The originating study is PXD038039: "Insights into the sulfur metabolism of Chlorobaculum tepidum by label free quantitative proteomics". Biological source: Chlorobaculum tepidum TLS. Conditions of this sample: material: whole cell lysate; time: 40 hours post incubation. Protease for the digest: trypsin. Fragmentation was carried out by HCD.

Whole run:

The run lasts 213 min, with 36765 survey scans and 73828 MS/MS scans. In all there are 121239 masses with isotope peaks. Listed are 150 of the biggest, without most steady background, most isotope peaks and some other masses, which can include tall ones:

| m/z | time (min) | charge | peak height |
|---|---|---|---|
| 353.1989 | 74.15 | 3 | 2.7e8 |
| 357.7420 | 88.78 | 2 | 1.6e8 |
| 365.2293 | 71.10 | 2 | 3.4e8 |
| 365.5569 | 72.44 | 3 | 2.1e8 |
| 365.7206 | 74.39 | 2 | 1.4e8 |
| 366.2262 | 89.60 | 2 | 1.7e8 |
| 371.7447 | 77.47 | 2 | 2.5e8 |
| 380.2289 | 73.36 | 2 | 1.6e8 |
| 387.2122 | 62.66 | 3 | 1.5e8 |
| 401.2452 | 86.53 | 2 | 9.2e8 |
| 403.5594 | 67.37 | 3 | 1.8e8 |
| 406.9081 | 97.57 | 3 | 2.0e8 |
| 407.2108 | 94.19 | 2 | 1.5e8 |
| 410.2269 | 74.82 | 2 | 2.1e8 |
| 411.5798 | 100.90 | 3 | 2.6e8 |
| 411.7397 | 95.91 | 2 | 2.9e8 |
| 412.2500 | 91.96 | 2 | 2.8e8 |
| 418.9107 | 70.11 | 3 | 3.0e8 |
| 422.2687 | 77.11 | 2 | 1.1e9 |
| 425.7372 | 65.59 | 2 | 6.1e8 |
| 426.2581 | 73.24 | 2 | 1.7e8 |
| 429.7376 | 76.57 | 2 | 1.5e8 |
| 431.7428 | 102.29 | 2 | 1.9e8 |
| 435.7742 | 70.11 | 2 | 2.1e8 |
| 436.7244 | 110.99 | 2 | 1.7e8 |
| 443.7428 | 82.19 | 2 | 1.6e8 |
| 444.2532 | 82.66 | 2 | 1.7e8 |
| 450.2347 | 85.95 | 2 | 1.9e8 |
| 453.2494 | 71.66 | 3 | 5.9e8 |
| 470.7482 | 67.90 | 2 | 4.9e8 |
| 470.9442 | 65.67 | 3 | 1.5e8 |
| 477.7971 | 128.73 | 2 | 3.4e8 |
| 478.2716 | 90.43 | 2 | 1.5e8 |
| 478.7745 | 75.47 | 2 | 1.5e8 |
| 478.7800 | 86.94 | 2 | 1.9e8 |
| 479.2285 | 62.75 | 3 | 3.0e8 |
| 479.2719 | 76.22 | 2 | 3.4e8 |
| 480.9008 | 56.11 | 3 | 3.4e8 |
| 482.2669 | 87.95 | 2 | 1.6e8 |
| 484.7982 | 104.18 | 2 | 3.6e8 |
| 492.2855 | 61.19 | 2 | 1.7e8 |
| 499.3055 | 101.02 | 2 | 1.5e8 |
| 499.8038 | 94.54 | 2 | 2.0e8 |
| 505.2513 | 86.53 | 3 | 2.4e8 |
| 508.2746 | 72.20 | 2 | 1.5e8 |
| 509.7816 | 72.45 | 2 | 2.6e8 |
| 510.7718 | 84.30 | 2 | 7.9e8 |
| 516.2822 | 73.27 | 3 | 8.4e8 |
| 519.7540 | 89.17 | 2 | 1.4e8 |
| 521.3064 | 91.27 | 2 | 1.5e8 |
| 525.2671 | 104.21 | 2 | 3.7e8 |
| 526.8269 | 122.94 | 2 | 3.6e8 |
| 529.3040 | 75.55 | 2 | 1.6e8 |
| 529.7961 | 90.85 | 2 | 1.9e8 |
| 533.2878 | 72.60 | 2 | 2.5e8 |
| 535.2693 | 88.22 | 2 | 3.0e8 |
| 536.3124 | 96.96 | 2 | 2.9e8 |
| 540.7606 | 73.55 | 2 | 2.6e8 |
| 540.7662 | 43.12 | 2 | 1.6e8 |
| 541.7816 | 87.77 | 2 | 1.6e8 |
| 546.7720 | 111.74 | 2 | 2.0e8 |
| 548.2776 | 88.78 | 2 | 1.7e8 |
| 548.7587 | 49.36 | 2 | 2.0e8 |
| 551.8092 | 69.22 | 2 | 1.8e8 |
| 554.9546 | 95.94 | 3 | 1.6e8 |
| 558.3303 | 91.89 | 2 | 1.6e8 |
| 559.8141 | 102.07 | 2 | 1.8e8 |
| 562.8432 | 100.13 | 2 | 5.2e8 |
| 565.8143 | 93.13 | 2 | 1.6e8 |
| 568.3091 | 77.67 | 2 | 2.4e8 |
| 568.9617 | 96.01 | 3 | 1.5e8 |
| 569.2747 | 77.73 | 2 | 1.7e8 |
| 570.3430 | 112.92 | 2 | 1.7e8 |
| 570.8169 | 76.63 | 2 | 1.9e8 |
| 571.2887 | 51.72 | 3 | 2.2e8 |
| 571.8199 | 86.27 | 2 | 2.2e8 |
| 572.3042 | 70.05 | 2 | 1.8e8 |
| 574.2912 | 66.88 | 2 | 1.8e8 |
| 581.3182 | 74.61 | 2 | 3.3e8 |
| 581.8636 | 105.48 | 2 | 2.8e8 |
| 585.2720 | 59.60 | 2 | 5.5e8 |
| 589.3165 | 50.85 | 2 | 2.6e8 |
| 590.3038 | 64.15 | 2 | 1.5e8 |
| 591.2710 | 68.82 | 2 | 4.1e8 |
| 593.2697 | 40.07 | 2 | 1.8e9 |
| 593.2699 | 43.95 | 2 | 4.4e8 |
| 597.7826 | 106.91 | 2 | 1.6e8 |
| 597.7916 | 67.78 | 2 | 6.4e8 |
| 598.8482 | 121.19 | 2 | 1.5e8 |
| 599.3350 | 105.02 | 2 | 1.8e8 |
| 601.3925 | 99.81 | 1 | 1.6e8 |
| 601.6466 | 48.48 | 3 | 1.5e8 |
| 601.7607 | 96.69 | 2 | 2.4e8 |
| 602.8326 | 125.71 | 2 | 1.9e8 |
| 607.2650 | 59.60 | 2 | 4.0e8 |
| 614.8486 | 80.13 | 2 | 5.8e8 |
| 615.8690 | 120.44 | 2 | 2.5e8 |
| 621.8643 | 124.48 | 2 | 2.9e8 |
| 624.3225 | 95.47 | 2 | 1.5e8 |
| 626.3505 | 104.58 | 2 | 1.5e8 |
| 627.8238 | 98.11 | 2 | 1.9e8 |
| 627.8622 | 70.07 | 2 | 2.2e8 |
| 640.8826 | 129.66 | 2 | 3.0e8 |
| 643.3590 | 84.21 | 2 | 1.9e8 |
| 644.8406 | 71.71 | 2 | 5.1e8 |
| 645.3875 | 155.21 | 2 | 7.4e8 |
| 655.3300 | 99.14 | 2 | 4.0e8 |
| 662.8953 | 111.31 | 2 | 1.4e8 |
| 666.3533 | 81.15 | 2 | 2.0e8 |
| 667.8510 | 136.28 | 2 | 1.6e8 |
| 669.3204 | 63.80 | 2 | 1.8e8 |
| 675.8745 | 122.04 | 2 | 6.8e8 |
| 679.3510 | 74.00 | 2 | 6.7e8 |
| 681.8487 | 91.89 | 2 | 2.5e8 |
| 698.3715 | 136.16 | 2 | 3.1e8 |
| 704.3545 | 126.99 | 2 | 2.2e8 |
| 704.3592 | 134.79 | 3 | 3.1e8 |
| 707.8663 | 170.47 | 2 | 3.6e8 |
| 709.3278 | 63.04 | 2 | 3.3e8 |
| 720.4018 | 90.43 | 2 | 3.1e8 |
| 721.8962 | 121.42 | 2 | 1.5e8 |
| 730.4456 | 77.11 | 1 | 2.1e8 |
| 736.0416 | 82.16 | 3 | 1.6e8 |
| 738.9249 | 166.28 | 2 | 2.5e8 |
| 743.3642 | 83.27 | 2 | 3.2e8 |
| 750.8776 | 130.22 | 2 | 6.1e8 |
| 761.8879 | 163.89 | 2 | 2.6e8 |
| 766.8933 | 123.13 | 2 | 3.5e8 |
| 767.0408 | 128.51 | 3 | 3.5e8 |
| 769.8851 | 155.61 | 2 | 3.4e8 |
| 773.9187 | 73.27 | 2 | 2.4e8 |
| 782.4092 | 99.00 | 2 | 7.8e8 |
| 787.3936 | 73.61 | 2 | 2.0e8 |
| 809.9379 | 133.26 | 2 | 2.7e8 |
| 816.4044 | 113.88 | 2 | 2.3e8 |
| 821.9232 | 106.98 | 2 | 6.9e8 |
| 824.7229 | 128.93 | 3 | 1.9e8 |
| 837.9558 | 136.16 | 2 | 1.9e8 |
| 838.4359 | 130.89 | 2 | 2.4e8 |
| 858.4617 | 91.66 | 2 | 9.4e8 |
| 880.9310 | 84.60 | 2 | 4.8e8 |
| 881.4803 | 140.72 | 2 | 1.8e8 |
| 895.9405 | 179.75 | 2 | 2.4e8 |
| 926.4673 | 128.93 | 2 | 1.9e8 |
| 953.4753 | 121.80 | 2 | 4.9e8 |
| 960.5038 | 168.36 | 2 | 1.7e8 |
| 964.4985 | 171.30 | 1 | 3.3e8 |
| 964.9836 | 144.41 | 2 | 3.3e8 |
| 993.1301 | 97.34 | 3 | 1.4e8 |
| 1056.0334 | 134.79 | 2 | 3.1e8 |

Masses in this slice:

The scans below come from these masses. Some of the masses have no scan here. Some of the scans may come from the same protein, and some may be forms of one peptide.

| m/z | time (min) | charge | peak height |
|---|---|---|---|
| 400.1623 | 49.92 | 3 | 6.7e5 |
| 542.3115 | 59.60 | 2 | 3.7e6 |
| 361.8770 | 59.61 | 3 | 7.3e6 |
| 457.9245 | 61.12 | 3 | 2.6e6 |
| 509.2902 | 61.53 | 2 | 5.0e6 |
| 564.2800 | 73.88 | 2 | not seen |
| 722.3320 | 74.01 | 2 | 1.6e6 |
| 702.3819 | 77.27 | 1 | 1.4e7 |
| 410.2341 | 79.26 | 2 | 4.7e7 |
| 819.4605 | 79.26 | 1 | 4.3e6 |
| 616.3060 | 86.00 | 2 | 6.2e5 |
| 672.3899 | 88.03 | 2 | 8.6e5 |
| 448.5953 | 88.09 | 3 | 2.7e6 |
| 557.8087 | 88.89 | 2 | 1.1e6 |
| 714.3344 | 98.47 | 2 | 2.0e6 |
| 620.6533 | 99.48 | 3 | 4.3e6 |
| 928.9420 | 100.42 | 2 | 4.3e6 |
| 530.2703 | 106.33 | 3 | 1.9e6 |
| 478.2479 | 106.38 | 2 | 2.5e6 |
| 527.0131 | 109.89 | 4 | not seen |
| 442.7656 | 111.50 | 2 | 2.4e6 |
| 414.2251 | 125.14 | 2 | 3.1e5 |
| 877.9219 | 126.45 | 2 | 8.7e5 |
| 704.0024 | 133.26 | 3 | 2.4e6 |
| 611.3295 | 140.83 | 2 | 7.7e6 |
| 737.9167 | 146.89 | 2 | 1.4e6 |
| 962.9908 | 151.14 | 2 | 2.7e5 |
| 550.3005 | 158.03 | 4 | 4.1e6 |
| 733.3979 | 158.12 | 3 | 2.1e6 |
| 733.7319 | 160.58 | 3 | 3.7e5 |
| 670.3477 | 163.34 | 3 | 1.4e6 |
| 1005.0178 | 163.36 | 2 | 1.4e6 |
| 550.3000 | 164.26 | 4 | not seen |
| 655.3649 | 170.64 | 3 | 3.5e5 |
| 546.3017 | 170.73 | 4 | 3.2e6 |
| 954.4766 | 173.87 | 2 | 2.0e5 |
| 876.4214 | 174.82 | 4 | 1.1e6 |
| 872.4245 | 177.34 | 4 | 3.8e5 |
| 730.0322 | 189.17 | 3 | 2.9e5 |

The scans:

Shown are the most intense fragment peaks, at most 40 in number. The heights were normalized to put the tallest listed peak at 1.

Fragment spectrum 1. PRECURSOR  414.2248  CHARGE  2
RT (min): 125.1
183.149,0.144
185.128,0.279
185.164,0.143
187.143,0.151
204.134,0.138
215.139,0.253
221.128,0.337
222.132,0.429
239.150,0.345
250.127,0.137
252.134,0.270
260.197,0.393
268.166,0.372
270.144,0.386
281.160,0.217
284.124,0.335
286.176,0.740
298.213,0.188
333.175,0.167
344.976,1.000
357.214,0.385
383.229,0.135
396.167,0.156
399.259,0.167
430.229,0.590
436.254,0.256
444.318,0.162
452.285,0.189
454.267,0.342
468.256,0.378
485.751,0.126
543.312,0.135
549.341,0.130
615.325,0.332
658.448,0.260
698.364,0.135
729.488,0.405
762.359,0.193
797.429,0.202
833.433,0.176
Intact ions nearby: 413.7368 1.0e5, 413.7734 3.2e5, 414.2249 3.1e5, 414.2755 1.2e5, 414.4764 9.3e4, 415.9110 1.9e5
What each peak is: -
Proposed peptides: no peptide assigned

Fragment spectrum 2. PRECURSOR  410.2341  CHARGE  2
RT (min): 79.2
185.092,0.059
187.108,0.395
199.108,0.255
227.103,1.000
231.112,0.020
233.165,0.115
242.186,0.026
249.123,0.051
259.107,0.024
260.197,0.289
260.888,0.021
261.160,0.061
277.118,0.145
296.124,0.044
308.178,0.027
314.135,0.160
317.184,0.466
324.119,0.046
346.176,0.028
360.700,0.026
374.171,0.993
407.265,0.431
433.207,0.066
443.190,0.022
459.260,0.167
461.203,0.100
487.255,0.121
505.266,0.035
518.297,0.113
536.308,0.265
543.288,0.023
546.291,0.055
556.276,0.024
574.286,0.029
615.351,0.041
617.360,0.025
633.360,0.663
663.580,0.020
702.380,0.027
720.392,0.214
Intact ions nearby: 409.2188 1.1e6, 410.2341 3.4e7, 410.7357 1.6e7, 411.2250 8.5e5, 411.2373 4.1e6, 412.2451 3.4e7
What each peak is: 260.197: y(2) +LK; 407.265: y(3) +F; 536.308: y(4) +E; 633.360: y(5) +P; 317.184: y(5)^2; 720.392: y(6) +S; 360.700: y(6)^2; 187.108: b(2) +VS; 242.186: y(2)-H2O; 518.297: y(4)-H2O; 615.351: y(5)-H2O; 308.178: y(5)-H2O^2; 702.380: y(6)-H2O; 185.092: int. SP; 199.108: int. PE-CO; 227.103: int. PE; 233.165: int. FL-CO; 249.123: int. EF-CO; 259.107: int. EF-H2O; 261.160: int. FL; 277.118: int. EF; 296.124: int. SPE-H2O; 314.135: int. SPE; 374.171: int. PEF; 461.203: int. SPEF; 487.255: int. PEFL
Proposed peptides: {"VSPEFLK": "confident, 99%"}
From: TIGR01777 family protein (CT0131, Q8KG37)

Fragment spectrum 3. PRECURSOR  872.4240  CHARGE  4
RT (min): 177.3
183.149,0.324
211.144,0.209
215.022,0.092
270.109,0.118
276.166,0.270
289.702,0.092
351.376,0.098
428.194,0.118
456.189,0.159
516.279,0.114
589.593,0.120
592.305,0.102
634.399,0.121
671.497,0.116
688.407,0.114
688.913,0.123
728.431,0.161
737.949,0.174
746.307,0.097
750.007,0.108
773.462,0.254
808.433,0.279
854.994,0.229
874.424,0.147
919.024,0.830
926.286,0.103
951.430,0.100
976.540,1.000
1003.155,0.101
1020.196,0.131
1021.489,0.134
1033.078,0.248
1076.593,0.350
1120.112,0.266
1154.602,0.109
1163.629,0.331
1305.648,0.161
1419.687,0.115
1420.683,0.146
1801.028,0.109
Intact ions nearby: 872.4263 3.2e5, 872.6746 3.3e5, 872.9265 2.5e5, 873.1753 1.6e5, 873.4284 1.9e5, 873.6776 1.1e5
What each peak is: 276.166: y(2) +TR; 728.431: y(6); 688.407: y(12)^2; 737.949: y(13)^2 +V; 773.462: y(14)^2 +A; 854.994: y(15)^2 +Y; 919.024: y(17)^2 +GA; 976.540: y(18)^2 +D; 1033.078: y(19)^2 +I; 1076.593: y(20)^2 +S; 1120.112: y(21)^2 +S; 1163.629: y(22)^2 +S; 183.149: int. PL-CO; 211.144: int. PL; 270.109: int. PDG; 456.189: int. PDGW; 688.913: y(12)^2+i
Proposed peptides: {"WDSDMAPDGWSSSIDGAYAVIHLAGRPLLETR": "fairly confident, 90%"}
From: TIGR01777 family protein (CT0131, Q8KG37)

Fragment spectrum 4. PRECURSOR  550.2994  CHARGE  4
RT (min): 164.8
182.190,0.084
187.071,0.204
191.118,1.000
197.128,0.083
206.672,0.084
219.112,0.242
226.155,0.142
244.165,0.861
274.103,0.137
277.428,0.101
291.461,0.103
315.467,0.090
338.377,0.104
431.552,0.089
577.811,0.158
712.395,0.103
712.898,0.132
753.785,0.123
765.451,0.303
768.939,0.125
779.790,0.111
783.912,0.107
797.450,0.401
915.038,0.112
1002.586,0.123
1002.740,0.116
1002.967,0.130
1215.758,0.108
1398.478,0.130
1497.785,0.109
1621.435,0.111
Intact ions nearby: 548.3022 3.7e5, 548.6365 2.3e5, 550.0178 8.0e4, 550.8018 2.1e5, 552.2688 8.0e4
What each peak is: 244.165: y(2) +PK; 712.395: y(12)^2; 768.939: y(13)^2 +L; 797.450: y(14)^2 +G; 219.112: b(2) +AF; 226.155: y(2)-H2O; 765.451: y(14)-CH4SO^2; 191.118: a(2); 187.071: int. AD; 197.128: int. PV; 274.103: int. ADS; 712.898: y(12)^2+i
Proposed peptides: {"AFADSLGLVM[Oxidation]HRPSLFPVPK": "fairly confident, 90%"}
From: TIGR01777 family protein (CT0131, Q8KG37)

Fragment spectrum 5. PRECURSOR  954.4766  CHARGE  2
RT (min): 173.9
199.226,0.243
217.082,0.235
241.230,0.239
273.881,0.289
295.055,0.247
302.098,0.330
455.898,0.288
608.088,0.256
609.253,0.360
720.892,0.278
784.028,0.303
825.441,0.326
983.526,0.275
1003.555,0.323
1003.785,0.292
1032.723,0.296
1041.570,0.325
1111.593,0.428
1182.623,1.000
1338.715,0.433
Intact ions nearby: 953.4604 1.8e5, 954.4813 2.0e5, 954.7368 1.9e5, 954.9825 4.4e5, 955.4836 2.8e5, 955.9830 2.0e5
What each peak is: 983.526: y(8); 1111.593: y(9) +Q; 1182.623: y(10) +A; 1338.715: y(12) +GV; 609.253: b(6)-H2O; 302.098: int. DEG
Proposed peptides: {"[Gln->pyro-Glu]-QLTDEGVAQLFVQYGTR": "fairly confident, 90%"}
From: Peptide chain release factor 3 (prfC, Q8KE72)

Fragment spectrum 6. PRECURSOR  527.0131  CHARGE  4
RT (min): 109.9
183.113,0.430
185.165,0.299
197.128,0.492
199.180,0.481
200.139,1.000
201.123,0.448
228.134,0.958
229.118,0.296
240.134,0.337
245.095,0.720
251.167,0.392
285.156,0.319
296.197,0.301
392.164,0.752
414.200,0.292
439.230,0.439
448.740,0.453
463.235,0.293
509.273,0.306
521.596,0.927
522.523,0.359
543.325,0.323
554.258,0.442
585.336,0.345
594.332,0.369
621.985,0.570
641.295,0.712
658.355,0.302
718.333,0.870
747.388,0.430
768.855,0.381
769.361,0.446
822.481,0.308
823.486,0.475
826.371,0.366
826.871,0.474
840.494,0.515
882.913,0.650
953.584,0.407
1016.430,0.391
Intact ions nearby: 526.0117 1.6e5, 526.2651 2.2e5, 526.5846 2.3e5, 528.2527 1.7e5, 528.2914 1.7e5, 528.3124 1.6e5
What each peak is: 439.230: y(3) +TYR; 554.258: y(4) +D; 1016.430: y(8); 641.295: y(10)^2 +HK; 718.333: y(12)^2 +PG; 768.855: y(13)^2 +T; 826.371: y(14)^2 +D; 882.913: y(15)^2 +L; 228.134: b(2) +IN; 200.139: a(2); 769.361: y(13)^2+i; 826.871: y(14)^2+i
Proposed peptides: {"INILDTPGHKDFAEDTYR": "confident, 99%"}
From: Peptide chain release factor 3 (prfC, Q8KE72)

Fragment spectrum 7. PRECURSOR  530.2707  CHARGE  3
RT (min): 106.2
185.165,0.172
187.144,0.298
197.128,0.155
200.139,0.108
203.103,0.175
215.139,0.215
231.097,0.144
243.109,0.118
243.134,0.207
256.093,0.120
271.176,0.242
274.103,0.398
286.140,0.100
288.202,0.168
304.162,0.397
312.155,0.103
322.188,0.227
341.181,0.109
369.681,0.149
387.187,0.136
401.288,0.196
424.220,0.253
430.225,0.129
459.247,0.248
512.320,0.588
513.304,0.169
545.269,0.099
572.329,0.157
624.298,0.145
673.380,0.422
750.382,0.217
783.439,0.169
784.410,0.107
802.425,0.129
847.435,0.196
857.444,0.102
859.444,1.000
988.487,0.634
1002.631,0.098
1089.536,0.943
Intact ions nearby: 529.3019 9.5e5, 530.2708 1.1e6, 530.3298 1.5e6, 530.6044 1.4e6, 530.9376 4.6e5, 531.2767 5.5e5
What each peak is: 322.188: y(2) +FR; 459.247: y(3) +H; 572.329: y(4) +L; 673.380: y(5) +T; 802.425: y(6) +E; 859.444: y(7) +G; 430.225: y(7)^2; 988.487: y(8) +E; 1089.536: y(9) +T; 545.269: y(9)^2; 286.140: b(3) +IGD; 387.187: b(4) +T; 784.410: y(6)-H2O; 187.144: int. TL-CO; 197.128: int. TL-H2O; 203.103: int. TE-CO; 215.139: int. TL; 231.097: int. TE; 256.093: int. GDT-H2O; 274.103: int. GDT
Proposed peptides: {"IGDTLTEGETLHFR": "confident, 99%"}
From: Peptide chain release factor 3 (prfC, Q8KE72)

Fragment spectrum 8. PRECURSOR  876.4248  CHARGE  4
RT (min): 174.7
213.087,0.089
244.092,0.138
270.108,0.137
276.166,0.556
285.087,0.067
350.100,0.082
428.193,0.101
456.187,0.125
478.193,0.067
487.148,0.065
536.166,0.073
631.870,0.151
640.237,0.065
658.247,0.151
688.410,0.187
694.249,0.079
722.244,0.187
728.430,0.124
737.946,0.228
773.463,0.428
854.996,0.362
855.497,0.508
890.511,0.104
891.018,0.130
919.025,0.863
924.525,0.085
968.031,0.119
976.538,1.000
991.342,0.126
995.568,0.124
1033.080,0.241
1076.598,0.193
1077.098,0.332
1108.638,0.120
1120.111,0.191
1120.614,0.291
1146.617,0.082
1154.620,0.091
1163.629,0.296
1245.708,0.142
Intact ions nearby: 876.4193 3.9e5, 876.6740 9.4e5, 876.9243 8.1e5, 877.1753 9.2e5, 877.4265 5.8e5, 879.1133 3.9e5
Compared with scan 3, the neutral mass is about 16.00 Da heavier. Recurring here: that scan's y(14)^2, y(15)^2, y(17)^2, y(18)^2, y(19)^2, y(20)^2, y(21)^2 and y(22)^2.
What each peak is: 276.166: y(2) +TR; 728.430: y(6); 631.870: y(11)^2; 688.410: y(12)^2 +I; 737.946: y(13)^2 +V; 773.463: y(14)^2 +A; 854.996: y(15)^2 +Y; 890.511: y(16)^2 +A; 919.025: y(17)^2 +G; 976.538: y(18)^2 +D; 1033.080: y(19)^2 +I; 1076.598: y(20)^2 +S; 1120.111: y(21)^2 +S; 1163.629: y(22)^2 +S; 722.244: b(6); 991.342: b(9) +PDG; 924.525: y(8)-NH3; 995.568: y(9)-NH3; 1108.638: y(10)-NH3; 1245.708: y(11)-NH3; 968.031: y(18)-NH3^2; 1154.620: y(22)-H2O^2; 658.247: b(6)-CH4SO; 694.249: a(6); 213.087: int. PD; 244.092: int. DGA; 270.108: int. PDG; 350.100: int. SDM[Oxidation]; 456.187: int. PDGW; 855.497: y(15)^2+i; 891.018: y(16)^2+i; 1077.098: y(20)^2+i; 1120.614: y(21)^2+i
Proposed peptides: {"WDSDM[Oxidation]APDGWSSSIDGAYAVIHLAGRPLLETR": "confident, 99%"}
From: TIGR01777 family protein (CT0131, Q8KG37)

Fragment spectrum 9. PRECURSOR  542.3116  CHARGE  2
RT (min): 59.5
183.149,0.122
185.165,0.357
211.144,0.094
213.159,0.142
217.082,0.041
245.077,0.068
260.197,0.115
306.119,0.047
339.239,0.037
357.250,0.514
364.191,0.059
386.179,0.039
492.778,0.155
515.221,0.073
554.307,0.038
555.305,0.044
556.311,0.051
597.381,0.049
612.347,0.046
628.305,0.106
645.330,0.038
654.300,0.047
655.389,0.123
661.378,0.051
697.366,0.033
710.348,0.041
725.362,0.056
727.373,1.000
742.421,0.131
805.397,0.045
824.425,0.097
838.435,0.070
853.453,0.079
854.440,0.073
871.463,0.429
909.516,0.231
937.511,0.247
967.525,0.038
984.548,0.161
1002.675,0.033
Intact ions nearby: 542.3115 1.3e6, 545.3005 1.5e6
What each peak is: 260.197: y(2) +LK; 357.250: y(3) +P; 742.421: y(6) +NRD; 871.463: y(7) +E; 984.548: y(8) +L; 492.778: y(8)^2; 213.159: b(2) +VL; 612.347: b(5) +ENR; 727.373: b(6) +D; 364.191: b(6)^2; 824.425: b(7) +P; 937.511: b(8) +L; 339.239: y(3)-H2O; 853.453: y(7)-H2O; 854.440: y(7)-NH3; 967.525: y(8)-NH3; 710.348: b(6)-NH3; 185.165: a(2); 909.516: a(8); 183.149: int. PL-CO; 211.144: int. PL; 386.179: int. NRD; 515.221: int. ENRD
Proposed peptides: {"VLENRDPLK": "confident, 99%"}
From: Peptide chain release factor 3 (prfC, Q8KE72)

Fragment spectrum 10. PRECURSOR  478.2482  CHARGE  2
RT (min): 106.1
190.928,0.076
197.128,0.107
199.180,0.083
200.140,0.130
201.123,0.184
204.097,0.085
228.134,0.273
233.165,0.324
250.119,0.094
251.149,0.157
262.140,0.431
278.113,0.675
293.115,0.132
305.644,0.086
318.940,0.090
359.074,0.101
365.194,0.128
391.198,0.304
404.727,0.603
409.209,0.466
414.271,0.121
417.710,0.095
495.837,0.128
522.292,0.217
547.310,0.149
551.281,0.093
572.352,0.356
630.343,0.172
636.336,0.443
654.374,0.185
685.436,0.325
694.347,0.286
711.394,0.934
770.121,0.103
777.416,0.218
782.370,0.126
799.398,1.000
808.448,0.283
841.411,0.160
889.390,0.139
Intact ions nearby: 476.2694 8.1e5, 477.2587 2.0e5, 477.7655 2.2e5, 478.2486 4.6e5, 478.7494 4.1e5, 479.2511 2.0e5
What each peak is: 262.140: y(2) +DK; 409.209: y(3) +F; 522.292: y(4) +L; 636.336: y(5) +N; 799.398: y(6) +Y; 391.198: y(3)-H2O; 782.370: y(6)-NH3
Proposed peptides: {"GVYNLFDK": "confident, 99%"}
From: Peptide chain release factor 3 (prfC, Q8KE72)

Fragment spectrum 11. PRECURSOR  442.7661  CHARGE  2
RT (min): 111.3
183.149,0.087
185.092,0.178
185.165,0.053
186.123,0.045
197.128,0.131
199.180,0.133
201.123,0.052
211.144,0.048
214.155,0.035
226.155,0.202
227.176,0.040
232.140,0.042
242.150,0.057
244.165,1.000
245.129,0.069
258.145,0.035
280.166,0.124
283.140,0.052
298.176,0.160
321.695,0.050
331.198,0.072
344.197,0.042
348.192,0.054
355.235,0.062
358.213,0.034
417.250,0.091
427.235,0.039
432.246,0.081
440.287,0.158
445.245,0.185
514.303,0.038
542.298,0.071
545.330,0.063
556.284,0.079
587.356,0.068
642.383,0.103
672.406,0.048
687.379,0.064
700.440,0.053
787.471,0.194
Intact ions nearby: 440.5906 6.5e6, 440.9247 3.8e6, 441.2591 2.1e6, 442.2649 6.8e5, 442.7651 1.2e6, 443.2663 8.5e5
What each peak is: 244.165: y(2) +PK; 440.287: y(4) +PV; 587.356: y(5) +F; 700.440: y(6) +L; 787.471: y(7) +S; 185.092: b(2) +PS; 298.176: b(3) +L; 445.245: b(4) +F; 542.298: b(5) +P; 226.155: y(2)-H2O; 280.166: b(3)-H2O; 427.235: b(4)-H2O; 417.250: a(4); 514.303: a(5); 197.128: int. PV; 201.123: int. SL; 245.129: int. FP; 344.197: int. FPV; 348.192: int. SLF; 358.213: int. LFP
Proposed peptides: {"PSLFPVPK": "confident, 99%"}
From: TIGR01777 family protein (CT0131, Q8KG37)

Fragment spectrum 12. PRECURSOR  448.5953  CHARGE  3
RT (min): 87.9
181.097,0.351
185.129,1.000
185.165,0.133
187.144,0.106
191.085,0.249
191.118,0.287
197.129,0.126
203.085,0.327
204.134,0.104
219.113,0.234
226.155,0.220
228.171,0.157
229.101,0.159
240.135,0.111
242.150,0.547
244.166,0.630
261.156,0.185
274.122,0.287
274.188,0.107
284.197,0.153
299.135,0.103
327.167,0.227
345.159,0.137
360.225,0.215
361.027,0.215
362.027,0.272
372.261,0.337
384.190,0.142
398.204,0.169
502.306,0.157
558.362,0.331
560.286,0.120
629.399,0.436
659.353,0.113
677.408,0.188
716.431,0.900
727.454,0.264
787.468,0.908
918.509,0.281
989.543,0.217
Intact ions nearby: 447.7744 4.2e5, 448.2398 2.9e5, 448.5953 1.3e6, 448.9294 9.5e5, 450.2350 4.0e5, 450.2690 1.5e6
What each peak is: 244.166: y(2) +PK; 372.261: y(3) +K; 558.362: y(5) +SV; 629.399: y(6) +A; 716.431: y(7) +S; 787.468: y(8) +A; 918.509: y(9) +M; 989.543: y(10) +A; 185.129: b(2) +AL; 284.197: b(3) +V; 226.155: y(2)-H2O; 203.085: int. AM; 228.171: int. VK; 242.150: int. VAA; 274.122: int. AAM; 345.159: int. AAMA
Proposed peptides: {"ALVAAMASASVKPK": "confident, 99%"}
From: TIGR01777 family protein (CT0131, Q8KG37)

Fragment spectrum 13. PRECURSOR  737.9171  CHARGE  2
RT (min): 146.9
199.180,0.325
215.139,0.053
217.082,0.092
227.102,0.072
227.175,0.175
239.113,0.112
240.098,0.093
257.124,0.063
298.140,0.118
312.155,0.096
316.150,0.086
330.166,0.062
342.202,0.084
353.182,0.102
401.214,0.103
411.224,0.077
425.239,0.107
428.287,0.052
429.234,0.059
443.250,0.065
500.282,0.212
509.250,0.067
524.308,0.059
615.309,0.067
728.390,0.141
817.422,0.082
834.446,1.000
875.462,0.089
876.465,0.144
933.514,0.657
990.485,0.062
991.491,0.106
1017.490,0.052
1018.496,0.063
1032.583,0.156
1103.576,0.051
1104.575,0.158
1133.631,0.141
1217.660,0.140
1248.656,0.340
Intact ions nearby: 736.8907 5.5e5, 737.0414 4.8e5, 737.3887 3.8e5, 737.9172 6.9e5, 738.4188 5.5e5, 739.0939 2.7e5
What each peak is: 834.446: y(7); 933.514: y(8) +V; 1032.583: y(9) +V; 1133.631: y(10) +T; 1248.656: y(11) +D; 227.175: b(2) +II; 342.202: b(3) +D; 443.250: b(4) +T; 817.422: y(7)-NH3; 425.239: b(4)-H2O; 524.308: b(5)-H2O; 199.180: a(2); 217.082: int. DT; 298.140: int. DTV-H2O; 312.155: int. IDT-H2O; 316.150: int. DTV; 330.166: int. IDT; 429.234: int. IDTV
Proposed peptides: {"IIDTVVPTNLFSR": "fairly confident, 90%"}
From: Uncharacterized protein (CT1366, Q8KCP7)

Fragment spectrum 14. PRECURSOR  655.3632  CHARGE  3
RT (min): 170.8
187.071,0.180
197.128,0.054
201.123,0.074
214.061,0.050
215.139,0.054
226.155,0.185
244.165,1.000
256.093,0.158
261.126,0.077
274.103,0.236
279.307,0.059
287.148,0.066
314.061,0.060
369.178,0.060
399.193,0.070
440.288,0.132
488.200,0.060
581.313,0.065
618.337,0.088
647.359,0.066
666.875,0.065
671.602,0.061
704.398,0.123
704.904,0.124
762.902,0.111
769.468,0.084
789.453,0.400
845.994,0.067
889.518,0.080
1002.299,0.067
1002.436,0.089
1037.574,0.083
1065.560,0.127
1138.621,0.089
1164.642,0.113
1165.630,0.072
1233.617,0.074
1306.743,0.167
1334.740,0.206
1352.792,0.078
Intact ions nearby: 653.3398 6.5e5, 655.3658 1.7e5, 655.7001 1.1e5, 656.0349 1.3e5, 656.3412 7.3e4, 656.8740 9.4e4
What each peak is: 244.165: y(2) +PK; 440.288: y(4) +PV; 704.398: y(12)^2; 789.453: y(14)^2 +GL; 845.994: y(15)^2 +L; 889.518: y(16)^2 +S; 187.071: b(2) +AD; 274.103: b(3) +S; 762.902: b(14)^2; 226.155: y(2)-H2O; 256.093: b(3)-H2O; 369.178: b(4)-H2O; 197.128: int. PV; 201.123: int. SL; 704.904: y(12)^2+i
Proposed peptides: {"ADSLGLVMHRPSLFPVPK": "fairly confident, 90%"}
From: TIGR01777 family protein (CT0131, Q8KG37)

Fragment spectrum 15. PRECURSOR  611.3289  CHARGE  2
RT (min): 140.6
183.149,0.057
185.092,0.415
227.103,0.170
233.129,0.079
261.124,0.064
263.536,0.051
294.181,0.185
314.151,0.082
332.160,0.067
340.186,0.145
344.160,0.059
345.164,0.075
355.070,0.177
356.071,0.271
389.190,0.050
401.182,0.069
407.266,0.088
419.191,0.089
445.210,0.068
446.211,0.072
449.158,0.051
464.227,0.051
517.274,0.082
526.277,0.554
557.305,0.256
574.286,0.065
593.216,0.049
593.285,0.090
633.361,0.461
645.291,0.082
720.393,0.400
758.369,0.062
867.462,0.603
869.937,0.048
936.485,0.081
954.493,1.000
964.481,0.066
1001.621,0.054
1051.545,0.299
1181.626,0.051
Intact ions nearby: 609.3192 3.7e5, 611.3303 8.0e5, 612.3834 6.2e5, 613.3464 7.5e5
What each peak is: 294.181: y(2) +FK; 407.266: y(3) +I; 633.361: y(5) +PE; 720.393: y(6) +S; 867.462: y(7) +F; 954.493: y(8) +S; 1051.545: y(9) +P; 526.277: y(9)^2; 936.485: y(8)-H2O; 517.274: y(9)-H2O^2; 185.092: int. PS; 227.103: int. PE; 314.151: int. PSF-H2O; 332.160: int. PSF; 340.186: int. PEI; 419.191: int. PSFS; 645.291: int. PSFSPE
Proposed peptides: {"GIPSFSPEIFK": "confident, 99%"}
From: Peptide chain release factor 3 (prfC, Q8KE72)

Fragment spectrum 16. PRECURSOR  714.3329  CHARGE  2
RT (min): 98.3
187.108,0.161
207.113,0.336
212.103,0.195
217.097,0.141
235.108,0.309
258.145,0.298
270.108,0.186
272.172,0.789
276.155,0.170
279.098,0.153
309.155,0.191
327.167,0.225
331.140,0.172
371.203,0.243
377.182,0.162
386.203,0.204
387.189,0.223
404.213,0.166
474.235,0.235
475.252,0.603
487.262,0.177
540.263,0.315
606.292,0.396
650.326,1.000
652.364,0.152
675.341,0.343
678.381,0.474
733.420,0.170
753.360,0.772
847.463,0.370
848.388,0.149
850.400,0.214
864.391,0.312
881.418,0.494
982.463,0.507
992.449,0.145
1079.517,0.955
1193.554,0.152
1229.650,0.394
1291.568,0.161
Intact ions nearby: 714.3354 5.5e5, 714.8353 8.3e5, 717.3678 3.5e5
What each peak is: 276.155: y(2) +EK; 404.213: y(3) +Q; 475.252: y(4) +A; 606.292: y(5) +M; 753.360: y(6) +F; 377.182: y(6)^2; 881.418: y(7) +Q; 982.463: y(8) +T; 1079.517: y(9) +P; 540.263: y(9)^2; 1193.554: y(10) +N; 235.108: b(2) +FS; 258.145: y(2)-H2O; 386.203: y(3)-H2O; 387.189: y(3)-NH3; 864.391: y(7)-NH3; 217.097: b(2)-H2O; 331.140: b(3)-H2O; 207.113: a(2); 212.103: int. NP; 309.155: int. PTQ-H2O; 327.167: int. PTQ; 474.235: int. PTQF
Proposed peptides: {"FSNPTQFMAQEK": "confident, 99%"}
From: Peptide chain release factor 3 (prfC, Q8KE72)

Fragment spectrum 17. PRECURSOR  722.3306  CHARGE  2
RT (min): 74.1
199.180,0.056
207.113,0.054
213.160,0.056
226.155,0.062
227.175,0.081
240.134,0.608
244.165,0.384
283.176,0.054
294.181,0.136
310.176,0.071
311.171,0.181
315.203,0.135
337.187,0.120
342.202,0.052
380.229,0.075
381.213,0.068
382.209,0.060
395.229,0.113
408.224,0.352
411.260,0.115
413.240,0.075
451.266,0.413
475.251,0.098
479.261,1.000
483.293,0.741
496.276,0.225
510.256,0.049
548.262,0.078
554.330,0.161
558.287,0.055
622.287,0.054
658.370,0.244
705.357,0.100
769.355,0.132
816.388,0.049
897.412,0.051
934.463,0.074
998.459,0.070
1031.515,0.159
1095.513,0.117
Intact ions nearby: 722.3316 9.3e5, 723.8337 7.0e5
Compared with scan 16, the neutral mass is about 16.00 Da heavier. The peaks in common include that scan's y(4). Shifted by that mass: scan 16's y(5) to 622.287, y(6) to 769.355, y(7) to 897.412, y(8) to 998.459, y(9) to 1095.513.
What each peak is: 475.251: y(4); 622.287: y(5) +M[Oxidation]; 769.355: y(6) +F; 897.412: y(7) +Q; 998.459: y(8) +T; 1095.513: y(9) +P; 548.262: y(9)^2; 558.287: y(5)-CH4SO; 705.357: y(6)-CH4SO; 934.463: y(8)-CH4SO; 1031.515: y(9)-CH4SO; 207.113: a(2)
Proposed peptides: {"FSNPTQFM[Oxidation]AQEK": "fairly confident, 90%"}
From: Peptide chain release factor 3 (prfC, Q8KE72)

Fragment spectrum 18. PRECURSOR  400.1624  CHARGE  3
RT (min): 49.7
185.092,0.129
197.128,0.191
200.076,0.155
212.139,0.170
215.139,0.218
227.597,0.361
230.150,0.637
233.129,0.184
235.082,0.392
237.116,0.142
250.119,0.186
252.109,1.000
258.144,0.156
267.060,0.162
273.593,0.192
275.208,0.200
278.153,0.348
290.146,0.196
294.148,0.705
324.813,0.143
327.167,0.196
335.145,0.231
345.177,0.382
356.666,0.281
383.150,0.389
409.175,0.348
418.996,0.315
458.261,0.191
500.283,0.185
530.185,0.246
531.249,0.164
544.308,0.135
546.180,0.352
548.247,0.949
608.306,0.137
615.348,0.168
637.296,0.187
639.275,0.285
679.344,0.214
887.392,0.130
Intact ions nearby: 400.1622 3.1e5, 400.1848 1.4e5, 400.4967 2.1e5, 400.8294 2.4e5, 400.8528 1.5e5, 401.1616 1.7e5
What each peak is: -
Proposed peptides: no peptide assigned

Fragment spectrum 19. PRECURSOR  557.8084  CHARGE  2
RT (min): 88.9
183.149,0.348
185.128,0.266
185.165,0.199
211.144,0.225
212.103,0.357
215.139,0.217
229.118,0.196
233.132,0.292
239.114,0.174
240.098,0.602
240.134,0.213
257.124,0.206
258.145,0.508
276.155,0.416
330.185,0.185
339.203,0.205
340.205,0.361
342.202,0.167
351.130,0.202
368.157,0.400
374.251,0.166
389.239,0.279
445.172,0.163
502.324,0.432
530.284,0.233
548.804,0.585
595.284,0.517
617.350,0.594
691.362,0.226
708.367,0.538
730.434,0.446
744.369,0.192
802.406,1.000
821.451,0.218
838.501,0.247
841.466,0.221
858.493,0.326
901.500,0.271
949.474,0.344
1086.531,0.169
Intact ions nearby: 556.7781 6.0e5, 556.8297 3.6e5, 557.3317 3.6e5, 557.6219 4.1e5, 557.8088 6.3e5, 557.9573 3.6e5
What each peak is: 276.155: y(2) +EK; 389.239: y(3) +L; 502.324: y(4) +L; 617.350: y(5) +D; 730.434: y(6) +L; 858.493: y(7) +Q; 257.124: b(2) +QQ; 258.145: y(2)-H2O; 841.466: y(7)-NH3; 239.114: b(2)-H2O; 240.098: b(2)-NH3; 368.157: b(3)-NH3; 595.284: b(5)-H2O; 708.367: b(6)-H2O; 821.451: b(7)-H2O; 548.804: precursor-H2O^2; 229.118: int. LD; 342.202: int. LDL
Proposed peptides: {"QQQLDLLEK": "confident, 99%"}
From: Uncharacterized protein (CT1366, Q8KCP7)
Probably mixed in: ALESIAHFPESDAKR, 3+, precursor 557.62. Ions: 185.128: b(2); 374.251: y(3); 802.406: y(7); 949.474: y(8); 1086.531: y(9)

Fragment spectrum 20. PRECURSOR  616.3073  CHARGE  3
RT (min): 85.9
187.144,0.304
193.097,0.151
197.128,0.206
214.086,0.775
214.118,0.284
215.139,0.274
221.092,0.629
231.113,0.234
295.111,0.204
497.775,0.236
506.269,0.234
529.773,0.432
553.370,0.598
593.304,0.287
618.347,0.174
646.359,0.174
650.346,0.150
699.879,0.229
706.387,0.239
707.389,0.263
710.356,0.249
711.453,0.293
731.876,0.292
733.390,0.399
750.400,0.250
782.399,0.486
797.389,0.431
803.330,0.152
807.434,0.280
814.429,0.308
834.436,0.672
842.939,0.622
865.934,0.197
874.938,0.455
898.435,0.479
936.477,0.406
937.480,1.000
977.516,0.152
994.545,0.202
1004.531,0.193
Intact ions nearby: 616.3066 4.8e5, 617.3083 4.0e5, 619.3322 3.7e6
What each peak is: -
Proposed peptides: none found
Part of the spectrum fits: FM[Oxidation]ETLSPYAR, 2+, precursor 615.79. Ions: 295.111: b(2); 506.269: y(4); 593.304: y(5); 706.387: y(6); 807.434: y(7); 936.477: y(8)

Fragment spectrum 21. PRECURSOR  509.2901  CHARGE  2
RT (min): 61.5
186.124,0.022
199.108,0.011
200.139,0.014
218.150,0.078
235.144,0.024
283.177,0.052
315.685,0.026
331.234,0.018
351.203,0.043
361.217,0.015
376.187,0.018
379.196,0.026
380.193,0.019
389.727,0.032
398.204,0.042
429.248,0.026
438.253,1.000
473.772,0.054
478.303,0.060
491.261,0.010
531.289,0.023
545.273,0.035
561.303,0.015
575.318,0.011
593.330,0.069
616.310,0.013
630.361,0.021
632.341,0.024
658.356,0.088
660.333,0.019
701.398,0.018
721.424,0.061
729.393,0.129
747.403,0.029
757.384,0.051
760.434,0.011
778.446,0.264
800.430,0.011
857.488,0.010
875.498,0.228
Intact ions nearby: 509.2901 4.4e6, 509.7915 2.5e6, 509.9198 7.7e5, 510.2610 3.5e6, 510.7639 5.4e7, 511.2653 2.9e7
What each peak is: 218.150: y(2) +AK; 331.234: y(3) +L; 478.303: y(4) +F; 593.330: y(5) +D; 721.424: y(6) +K; 361.217: y(6)^2; 778.446: y(7) +G; 389.727: y(7)^2; 875.498: y(8) +P; 438.253: y(8)^2; 473.772: y(9)^2 +A; 800.430: b(8); 200.139: y(2)-H2O; 575.318: y(5)-H2O; 760.434: y(7)-H2O; 857.488: y(8)-H2O; 429.248: y(8)-H2O^2; 186.124: int. GK; 283.177: int. PGK; 376.187: int. DFL; 398.204: int. PGKD; 545.273: int. PGKDF; 658.356: int. PGKDFL
Proposed peptides: {"AAPGKDFLAK": "confident, 99%"}
From: TIGR01777 family protein (CT0131, Q8KG37)

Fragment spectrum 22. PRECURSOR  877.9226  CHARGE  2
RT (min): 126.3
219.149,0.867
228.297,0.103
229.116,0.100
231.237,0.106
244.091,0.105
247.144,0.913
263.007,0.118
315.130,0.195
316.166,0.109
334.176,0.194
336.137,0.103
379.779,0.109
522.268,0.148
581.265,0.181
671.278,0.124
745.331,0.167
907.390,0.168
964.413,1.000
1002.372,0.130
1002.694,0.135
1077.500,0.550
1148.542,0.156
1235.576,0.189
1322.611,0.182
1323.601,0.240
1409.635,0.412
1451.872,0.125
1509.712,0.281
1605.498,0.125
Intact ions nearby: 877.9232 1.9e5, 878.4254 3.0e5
What each peak is: 581.265: y(5); 907.390: y(7) +YY; 964.413: y(8) +G; 1077.500: y(9) +I; 1148.542: y(10) +A; 1235.576: y(11) +S; 1322.611: y(12) +S; 1409.635: y(13) +S; 247.144: b(2) +VF; 219.149: a(2); 316.166: int. FVS-H2O; 334.176: int. FVS
Proposed peptides: {"VFVSSSAIGYYGSFDR": "confident, 99%"}
From: TIGR01777 family protein (CT0131, Q8KG37)

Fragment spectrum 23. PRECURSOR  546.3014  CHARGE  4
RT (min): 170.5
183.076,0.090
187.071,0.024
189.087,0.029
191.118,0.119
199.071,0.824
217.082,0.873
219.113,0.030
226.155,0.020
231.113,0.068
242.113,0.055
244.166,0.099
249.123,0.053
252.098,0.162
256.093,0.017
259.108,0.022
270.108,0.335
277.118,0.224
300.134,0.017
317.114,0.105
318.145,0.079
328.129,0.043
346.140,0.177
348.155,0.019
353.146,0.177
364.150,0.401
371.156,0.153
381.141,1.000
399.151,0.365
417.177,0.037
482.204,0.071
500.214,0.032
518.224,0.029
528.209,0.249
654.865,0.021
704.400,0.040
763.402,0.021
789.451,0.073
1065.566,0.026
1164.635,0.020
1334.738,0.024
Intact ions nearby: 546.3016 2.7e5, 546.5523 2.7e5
Relative to scan 4, this peptide measures about 15.99 Da lighter. The peaks in common include scan 4's b(2) and y(2). Shifted by that mass, divided by the ion's charge: that scan's y(12)^2 to 704.400, y(14)^2 to 789.451.
What each peak is: 244.166: y(2) +PK; 654.865: y(11)^2; 704.400: y(12)^2 +V; 789.451: y(14)^2 +GL; 219.113: b(2) +AF; 226.155: y(2)-H2O; 191.118: a(2)
Proposed peptides: {"AFADSLGLVMHRPSLFPVPK": "fairly confident, 90%"}
From: TIGR01777 family protein (CT0131, Q8KG37)

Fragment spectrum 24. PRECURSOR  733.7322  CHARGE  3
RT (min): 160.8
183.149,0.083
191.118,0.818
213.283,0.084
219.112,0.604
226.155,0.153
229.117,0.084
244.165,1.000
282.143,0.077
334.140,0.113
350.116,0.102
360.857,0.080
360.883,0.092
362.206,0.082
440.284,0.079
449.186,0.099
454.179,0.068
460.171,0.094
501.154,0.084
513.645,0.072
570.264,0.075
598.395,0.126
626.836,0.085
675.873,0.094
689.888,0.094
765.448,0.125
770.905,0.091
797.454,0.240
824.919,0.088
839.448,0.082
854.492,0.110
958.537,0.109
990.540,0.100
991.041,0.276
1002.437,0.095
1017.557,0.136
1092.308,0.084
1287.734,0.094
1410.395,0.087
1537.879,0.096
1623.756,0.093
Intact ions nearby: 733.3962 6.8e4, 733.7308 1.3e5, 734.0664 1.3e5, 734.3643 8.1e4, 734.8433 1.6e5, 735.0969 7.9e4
What each peak is: 244.165: y(2) +PK; 440.284: y(4) +PV; 797.454: y(14)^2; 990.540: y(18)^2; 219.112: b(2) +AF; 226.155: y(2)-H2O; 765.448: y(14)-CH4SO^2; 958.537: y(18)-CH4SO^2; 191.118: a(2); 334.140: int. FAD; 991.041: y(18)^2+i
Proposed peptides: {"AFADSLGLVM[Oxidation]HRPSLFPVPK as its M+1 isotope": "tentative, 60%"}
From: TIGR01777 family protein (CT0131, Q8KG37), if the peptide is right

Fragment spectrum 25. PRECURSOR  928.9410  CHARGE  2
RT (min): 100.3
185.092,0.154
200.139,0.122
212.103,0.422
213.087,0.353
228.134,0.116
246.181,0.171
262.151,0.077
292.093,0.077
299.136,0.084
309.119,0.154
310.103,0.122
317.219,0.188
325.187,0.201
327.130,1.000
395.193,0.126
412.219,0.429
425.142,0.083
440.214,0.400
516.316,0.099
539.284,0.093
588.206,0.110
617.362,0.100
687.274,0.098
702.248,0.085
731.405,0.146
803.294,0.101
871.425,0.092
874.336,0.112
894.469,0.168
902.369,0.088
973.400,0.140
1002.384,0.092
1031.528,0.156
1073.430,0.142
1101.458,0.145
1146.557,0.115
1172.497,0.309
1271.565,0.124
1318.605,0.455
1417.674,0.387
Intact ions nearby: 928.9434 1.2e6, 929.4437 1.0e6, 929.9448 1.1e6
What each peak is: -
Proposed peptides: unknown

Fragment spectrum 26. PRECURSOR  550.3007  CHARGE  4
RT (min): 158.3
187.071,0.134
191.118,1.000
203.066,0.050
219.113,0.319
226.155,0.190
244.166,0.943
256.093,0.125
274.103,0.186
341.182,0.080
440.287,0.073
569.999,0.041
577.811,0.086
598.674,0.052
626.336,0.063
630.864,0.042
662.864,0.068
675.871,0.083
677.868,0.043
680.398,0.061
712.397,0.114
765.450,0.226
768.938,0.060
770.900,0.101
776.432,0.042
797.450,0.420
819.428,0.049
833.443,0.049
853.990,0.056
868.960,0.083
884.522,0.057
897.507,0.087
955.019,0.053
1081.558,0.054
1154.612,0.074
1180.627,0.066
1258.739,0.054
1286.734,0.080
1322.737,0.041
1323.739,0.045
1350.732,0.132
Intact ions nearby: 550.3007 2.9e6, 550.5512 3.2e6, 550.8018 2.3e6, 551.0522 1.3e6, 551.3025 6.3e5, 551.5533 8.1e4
Same precursor as scan 4, but 7 min earlier. Recurring here: scan 4's b(2), y(2), y(12)^2, y(13)^2 and y(14)^2.
What each peak is: 244.166: y(2) +PK; 440.287: y(4) +PV; 884.522: y(8); 662.864: y(11)^2 +M[Oxidation]HR; 712.397: y(12)^2 +V; 768.938: y(13)^2 +L; 797.450: y(14)^2 +G; 853.990: y(15)^2 +L; 897.507: y(16)^2 +S; 598.674: y(16)^3; 955.019: y(17)^2 +D; 219.113: b(2) +AF; 226.155: y(2)-H2O; 630.864: y(11)-CH4SO^2; 680.398: y(12)-CH4SO^2; 765.450: y(14)-CH4SO^2; 191.118: a(2); 187.071: int. AD; 203.066: int. DS; 256.093: int. ADS-H2O; 274.103: int. ADS
Proposed peptides: {"AFADSLGLVM[Oxidation]HRPSLFPVPK": "confident, 99%"}
From: TIGR01777 family protein (CT0131, Q8KG37)

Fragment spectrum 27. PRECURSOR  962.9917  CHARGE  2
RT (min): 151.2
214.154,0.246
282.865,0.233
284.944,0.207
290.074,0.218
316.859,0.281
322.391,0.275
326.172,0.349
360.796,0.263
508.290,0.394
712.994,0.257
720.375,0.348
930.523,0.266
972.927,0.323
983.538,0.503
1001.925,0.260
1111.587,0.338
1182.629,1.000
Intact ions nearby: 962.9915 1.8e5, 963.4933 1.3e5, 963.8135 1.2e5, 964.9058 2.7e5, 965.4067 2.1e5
Compared with scan 5, this peptide measures about 17.03 Da heavier. The peaks in common include scan 5's y(8), y(9) and y(10).
What each peak is: 983.538: y(8); 1111.587: y(9) +Q; 1182.629: y(10) +A; 326.172: b(3)-NH3; 214.154: a(2)
Proposed peptides: {"QLTDEGVAQLFVQYGTR": "tentative, 60%"}
From: Peptide chain release factor 3 (prfC, Q8KE72), if the peptide is right

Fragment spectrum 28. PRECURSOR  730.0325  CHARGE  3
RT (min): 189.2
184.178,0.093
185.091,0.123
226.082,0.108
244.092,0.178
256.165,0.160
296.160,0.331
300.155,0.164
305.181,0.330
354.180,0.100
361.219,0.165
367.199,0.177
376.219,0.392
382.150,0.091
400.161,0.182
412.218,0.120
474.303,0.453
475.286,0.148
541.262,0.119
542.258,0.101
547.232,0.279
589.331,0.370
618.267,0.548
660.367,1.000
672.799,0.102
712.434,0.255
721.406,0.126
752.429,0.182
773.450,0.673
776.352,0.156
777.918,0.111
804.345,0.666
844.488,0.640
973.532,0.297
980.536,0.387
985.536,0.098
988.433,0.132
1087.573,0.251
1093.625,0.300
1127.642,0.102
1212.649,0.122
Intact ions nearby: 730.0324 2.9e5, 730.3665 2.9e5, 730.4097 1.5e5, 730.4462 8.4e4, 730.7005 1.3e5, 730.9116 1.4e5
What each peak is: 361.219: y(3) +VSR; 474.303: y(4) +L; 589.331: y(5) +D; 660.367: y(6) +A; 773.450: y(7) +L; 844.488: y(8) +A; 973.532: y(9) +E; 1087.573: y(10) +N; 400.161: b(3) +DFH; 547.232: b(4) +F; 618.267: b(5) +A; 804.345: b(6) +W; 988.433: b(8) +PS; 672.799: b(11)^2 +LNE; 382.150: b(3)-H2O; 542.258: b(9)-H2O^2; 776.352: a(6); 185.091: int. PS; 226.082: int. NE-H2O; 244.092: int. NE; 256.165: int. ALA; 300.155: int. LAD; 412.218: int. PSLN; 541.262: int. PSLNE
Proposed peptides: {"DFHFAWPSLNEALADLVSR": "confident, 99%"}
From: TIGR01777 family protein (CT0131, Q8KG37)

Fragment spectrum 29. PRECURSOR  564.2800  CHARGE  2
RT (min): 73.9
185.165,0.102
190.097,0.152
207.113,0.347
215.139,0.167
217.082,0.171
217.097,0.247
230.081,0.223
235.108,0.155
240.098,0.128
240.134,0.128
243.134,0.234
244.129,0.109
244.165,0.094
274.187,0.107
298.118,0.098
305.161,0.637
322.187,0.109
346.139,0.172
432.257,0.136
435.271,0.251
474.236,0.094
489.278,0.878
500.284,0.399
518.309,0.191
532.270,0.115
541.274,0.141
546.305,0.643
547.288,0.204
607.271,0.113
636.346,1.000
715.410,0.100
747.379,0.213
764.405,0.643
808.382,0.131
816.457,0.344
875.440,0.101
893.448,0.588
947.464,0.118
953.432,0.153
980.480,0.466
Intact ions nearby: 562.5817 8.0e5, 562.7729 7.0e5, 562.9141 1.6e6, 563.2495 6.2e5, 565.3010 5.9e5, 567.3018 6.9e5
What each peak is: 274.187: y(2) +VR; 432.257: y(4) +GT; 489.278: y(5) +G; 636.346: y(6) +F; 764.405: y(7) +Q; 893.448: y(8) +E; 980.480: y(9) +S; 235.108: b(2) +FS; 953.432: b(9); 747.379: y(7)-NH3; 875.440: y(8)-H2O; 217.097: b(2)-H2O; 346.139: b(3)-H2O; 207.113: a(2); 217.082: int. SE
Proposed peptides: {"FSEQFGGTVR": "confident, 99%"}
From: ATP synthase protein I (CT0023, Q8KGE5)

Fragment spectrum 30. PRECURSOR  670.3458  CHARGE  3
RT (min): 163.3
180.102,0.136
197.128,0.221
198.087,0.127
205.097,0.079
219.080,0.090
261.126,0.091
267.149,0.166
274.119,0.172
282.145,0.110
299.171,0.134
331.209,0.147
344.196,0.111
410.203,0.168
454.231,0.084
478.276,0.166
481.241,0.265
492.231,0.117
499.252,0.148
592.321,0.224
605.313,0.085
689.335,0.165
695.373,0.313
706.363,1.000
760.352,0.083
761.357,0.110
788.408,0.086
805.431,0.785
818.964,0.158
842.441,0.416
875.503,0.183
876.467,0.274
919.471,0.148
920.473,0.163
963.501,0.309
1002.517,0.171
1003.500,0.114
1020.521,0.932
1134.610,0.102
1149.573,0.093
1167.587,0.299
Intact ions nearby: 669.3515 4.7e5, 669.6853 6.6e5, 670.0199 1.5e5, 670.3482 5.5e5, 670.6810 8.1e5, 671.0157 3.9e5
What each peak is: 331.209: y(3) +GVR; 478.276: y(4) +F; 592.321: y(5) +N; 706.363: y(6) +N; 805.431: y(7) +V; 876.467: y(8) +A; 963.501: y(9) +S; 1020.521: y(10) +G; 1167.587: y(11) +F; 499.252: b(5); 695.373: b(7) +PV; 842.441: b(8) +F; 689.335: y(6)-NH3; 788.408: y(7)-NH3; 1002.517: y(10)-H2O; 1003.500: y(10)-NH3; 1149.573: y(11)-H2O; 282.145: b(3)-H2O; 410.203: b(4)-H2O; 481.241: b(5)-H2O; 197.128: int. PV; 205.097: int. FG; 299.171: int. GLQ; 344.196: int. PVF
Proposed peptides: {"EGLQAPVFFGSAVNNFGVR": "confident, 99%"}
From: Peptide chain release factor 3 (prfC, Q8KE72)
Probably mixed in: AM[Oxidation]LEDIAILTGGTVISEEK, 3+, precursor 669.35. Ions: 219.080: b(2); 492.231: y(4); 605.313: y(5); 760.352: b(7); 919.471: y(9)

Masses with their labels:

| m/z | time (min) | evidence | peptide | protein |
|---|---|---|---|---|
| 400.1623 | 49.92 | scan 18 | unknown | - |
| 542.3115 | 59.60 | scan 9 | VLENRDPLK | prfC |
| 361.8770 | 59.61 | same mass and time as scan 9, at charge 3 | VLENRDPLK | prfC |
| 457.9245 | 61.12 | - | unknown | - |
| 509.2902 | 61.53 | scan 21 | AAPGKDFLAK | TIGR01777 family protein (Q8KG37) |
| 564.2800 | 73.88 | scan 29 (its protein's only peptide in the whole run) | FSEQFGGTVR | ATP synthase protein I (Q8KGE5) (rests on one peptide) |
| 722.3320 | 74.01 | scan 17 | FSNPTQFM[Oxidation]AQEK | prfC |
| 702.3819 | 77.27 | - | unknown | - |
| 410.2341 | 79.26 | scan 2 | VSPEFLK | TIGR01777 family protein (Q8KG37) |
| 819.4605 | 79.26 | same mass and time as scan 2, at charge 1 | VSPEFLK | TIGR01777 family protein (Q8KG37) |
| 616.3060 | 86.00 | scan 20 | unknown | - |
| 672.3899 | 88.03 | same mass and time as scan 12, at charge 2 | ALVAAMASASVKPK | TIGR01777 family protein (Q8KG37) |
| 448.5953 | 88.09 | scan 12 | ALVAAMASASVKPK | TIGR01777 family protein (Q8KG37) |
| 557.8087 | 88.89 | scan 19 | QQQLDLLEK | Uncharacterized protein (Q8KCP7) |
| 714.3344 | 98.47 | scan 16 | FSNPTQFMAQEK | prfC |
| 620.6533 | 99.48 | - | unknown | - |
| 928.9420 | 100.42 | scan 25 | unknown | - |
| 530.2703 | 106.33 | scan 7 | IGDTLTEGETLHFR | prfC |
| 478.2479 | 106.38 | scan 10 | GVYNLFDK | prfC |
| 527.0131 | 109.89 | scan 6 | INILDTPGHKDFAEDTYR | prfC |
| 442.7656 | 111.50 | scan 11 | PSLFPVPK | TIGR01777 family protein (Q8KG37) |
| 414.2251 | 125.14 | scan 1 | unknown | - |
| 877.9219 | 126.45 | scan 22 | VFVSSSAIGYYGSFDR | TIGR01777 family protein (Q8KG37) |
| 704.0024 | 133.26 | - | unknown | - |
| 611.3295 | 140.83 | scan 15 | GIPSFSPEIFK | prfC |
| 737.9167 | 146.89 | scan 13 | IIDTVVPTNLFSR | Uncharacterized protein (Q8KCP7) |
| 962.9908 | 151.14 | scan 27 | QLTDEGVAQLFVQYGTR (uncertain) | prfC, if the peptide is right |
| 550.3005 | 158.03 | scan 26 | AFADSLGLVM[Oxidation]HRPSLFPVPK | TIGR01777 family protein (Q8KG37) |
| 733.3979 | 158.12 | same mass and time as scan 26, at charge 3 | AFADSLGLVM[Oxidation]HRPSLFPVPK | TIGR01777 family protein (Q8KG37) |
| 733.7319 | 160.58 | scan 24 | AFADSLGLVM[Oxidation]HRPSLFPVPK as its M+1 isotope (uncertain) | TIGR01777 family protein (Q8KG37), if the peptide is right |
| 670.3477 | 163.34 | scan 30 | EGLQAPVFFGSAVNNFGVR | prfC |
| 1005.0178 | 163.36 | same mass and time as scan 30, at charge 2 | EGLQAPVFFGSAVNNFGVR | prfC |
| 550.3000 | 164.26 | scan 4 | AFADSLGLVM[Oxidation]HRPSLFPVPK | TIGR01777 family protein (Q8KG37) |
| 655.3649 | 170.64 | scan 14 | ADSLGLVMHRPSLFPVPK | TIGR01777 family protein (Q8KG37) |
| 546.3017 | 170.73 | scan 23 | AFADSLGLVMHRPSLFPVPK | TIGR01777 family protein (Q8KG37) |
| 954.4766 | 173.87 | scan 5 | [Gln->pyro-Glu]-QLTDEGVAQLFVQYGTR | prfC |
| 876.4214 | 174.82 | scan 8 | WDSDM[Oxidation]APDGWSSSIDGAYAVIHLAGRPLLETR | TIGR01777 family protein (Q8KG37) |
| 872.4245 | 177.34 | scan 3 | WDSDMAPDGWSSSIDGAYAVIHLAGRPLLETR | TIGR01777 family protein (Q8KG37) |
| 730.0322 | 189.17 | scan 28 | DFHFAWPSLNEALADLVSR | TIGR01777 family protein (Q8KG37) |

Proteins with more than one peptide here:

- Scans 2, 3, 4, 8, 11, 12, 14, 21, 22, 23, 26 and 28: 9 peptides of TIGR01777 family protein (CT0131, Q8KG37). These scans cover residues 52-83, 102-131, 142-151, 245-264, 284-290 and 293-311 of its 313 residues. Scan 24 may belong here too.
- Scans 5, 6, 7, 9, 10, 15, 16, 17 and 30: 8 peptides of Peptide chain release factor 3 (prfC, Q8KE72). These scans cover residues 81-98, 178-185, 245-263, 339-350, 372-405 and 415-431 of its 531 residues. Scan 27 may belong here too.
- Scans 13 and 19: 2 peptides of Uncharacterized protein (CT1366, Q8KCP7). These scans cover residues 4-12 and 75-87 of its 90 residues.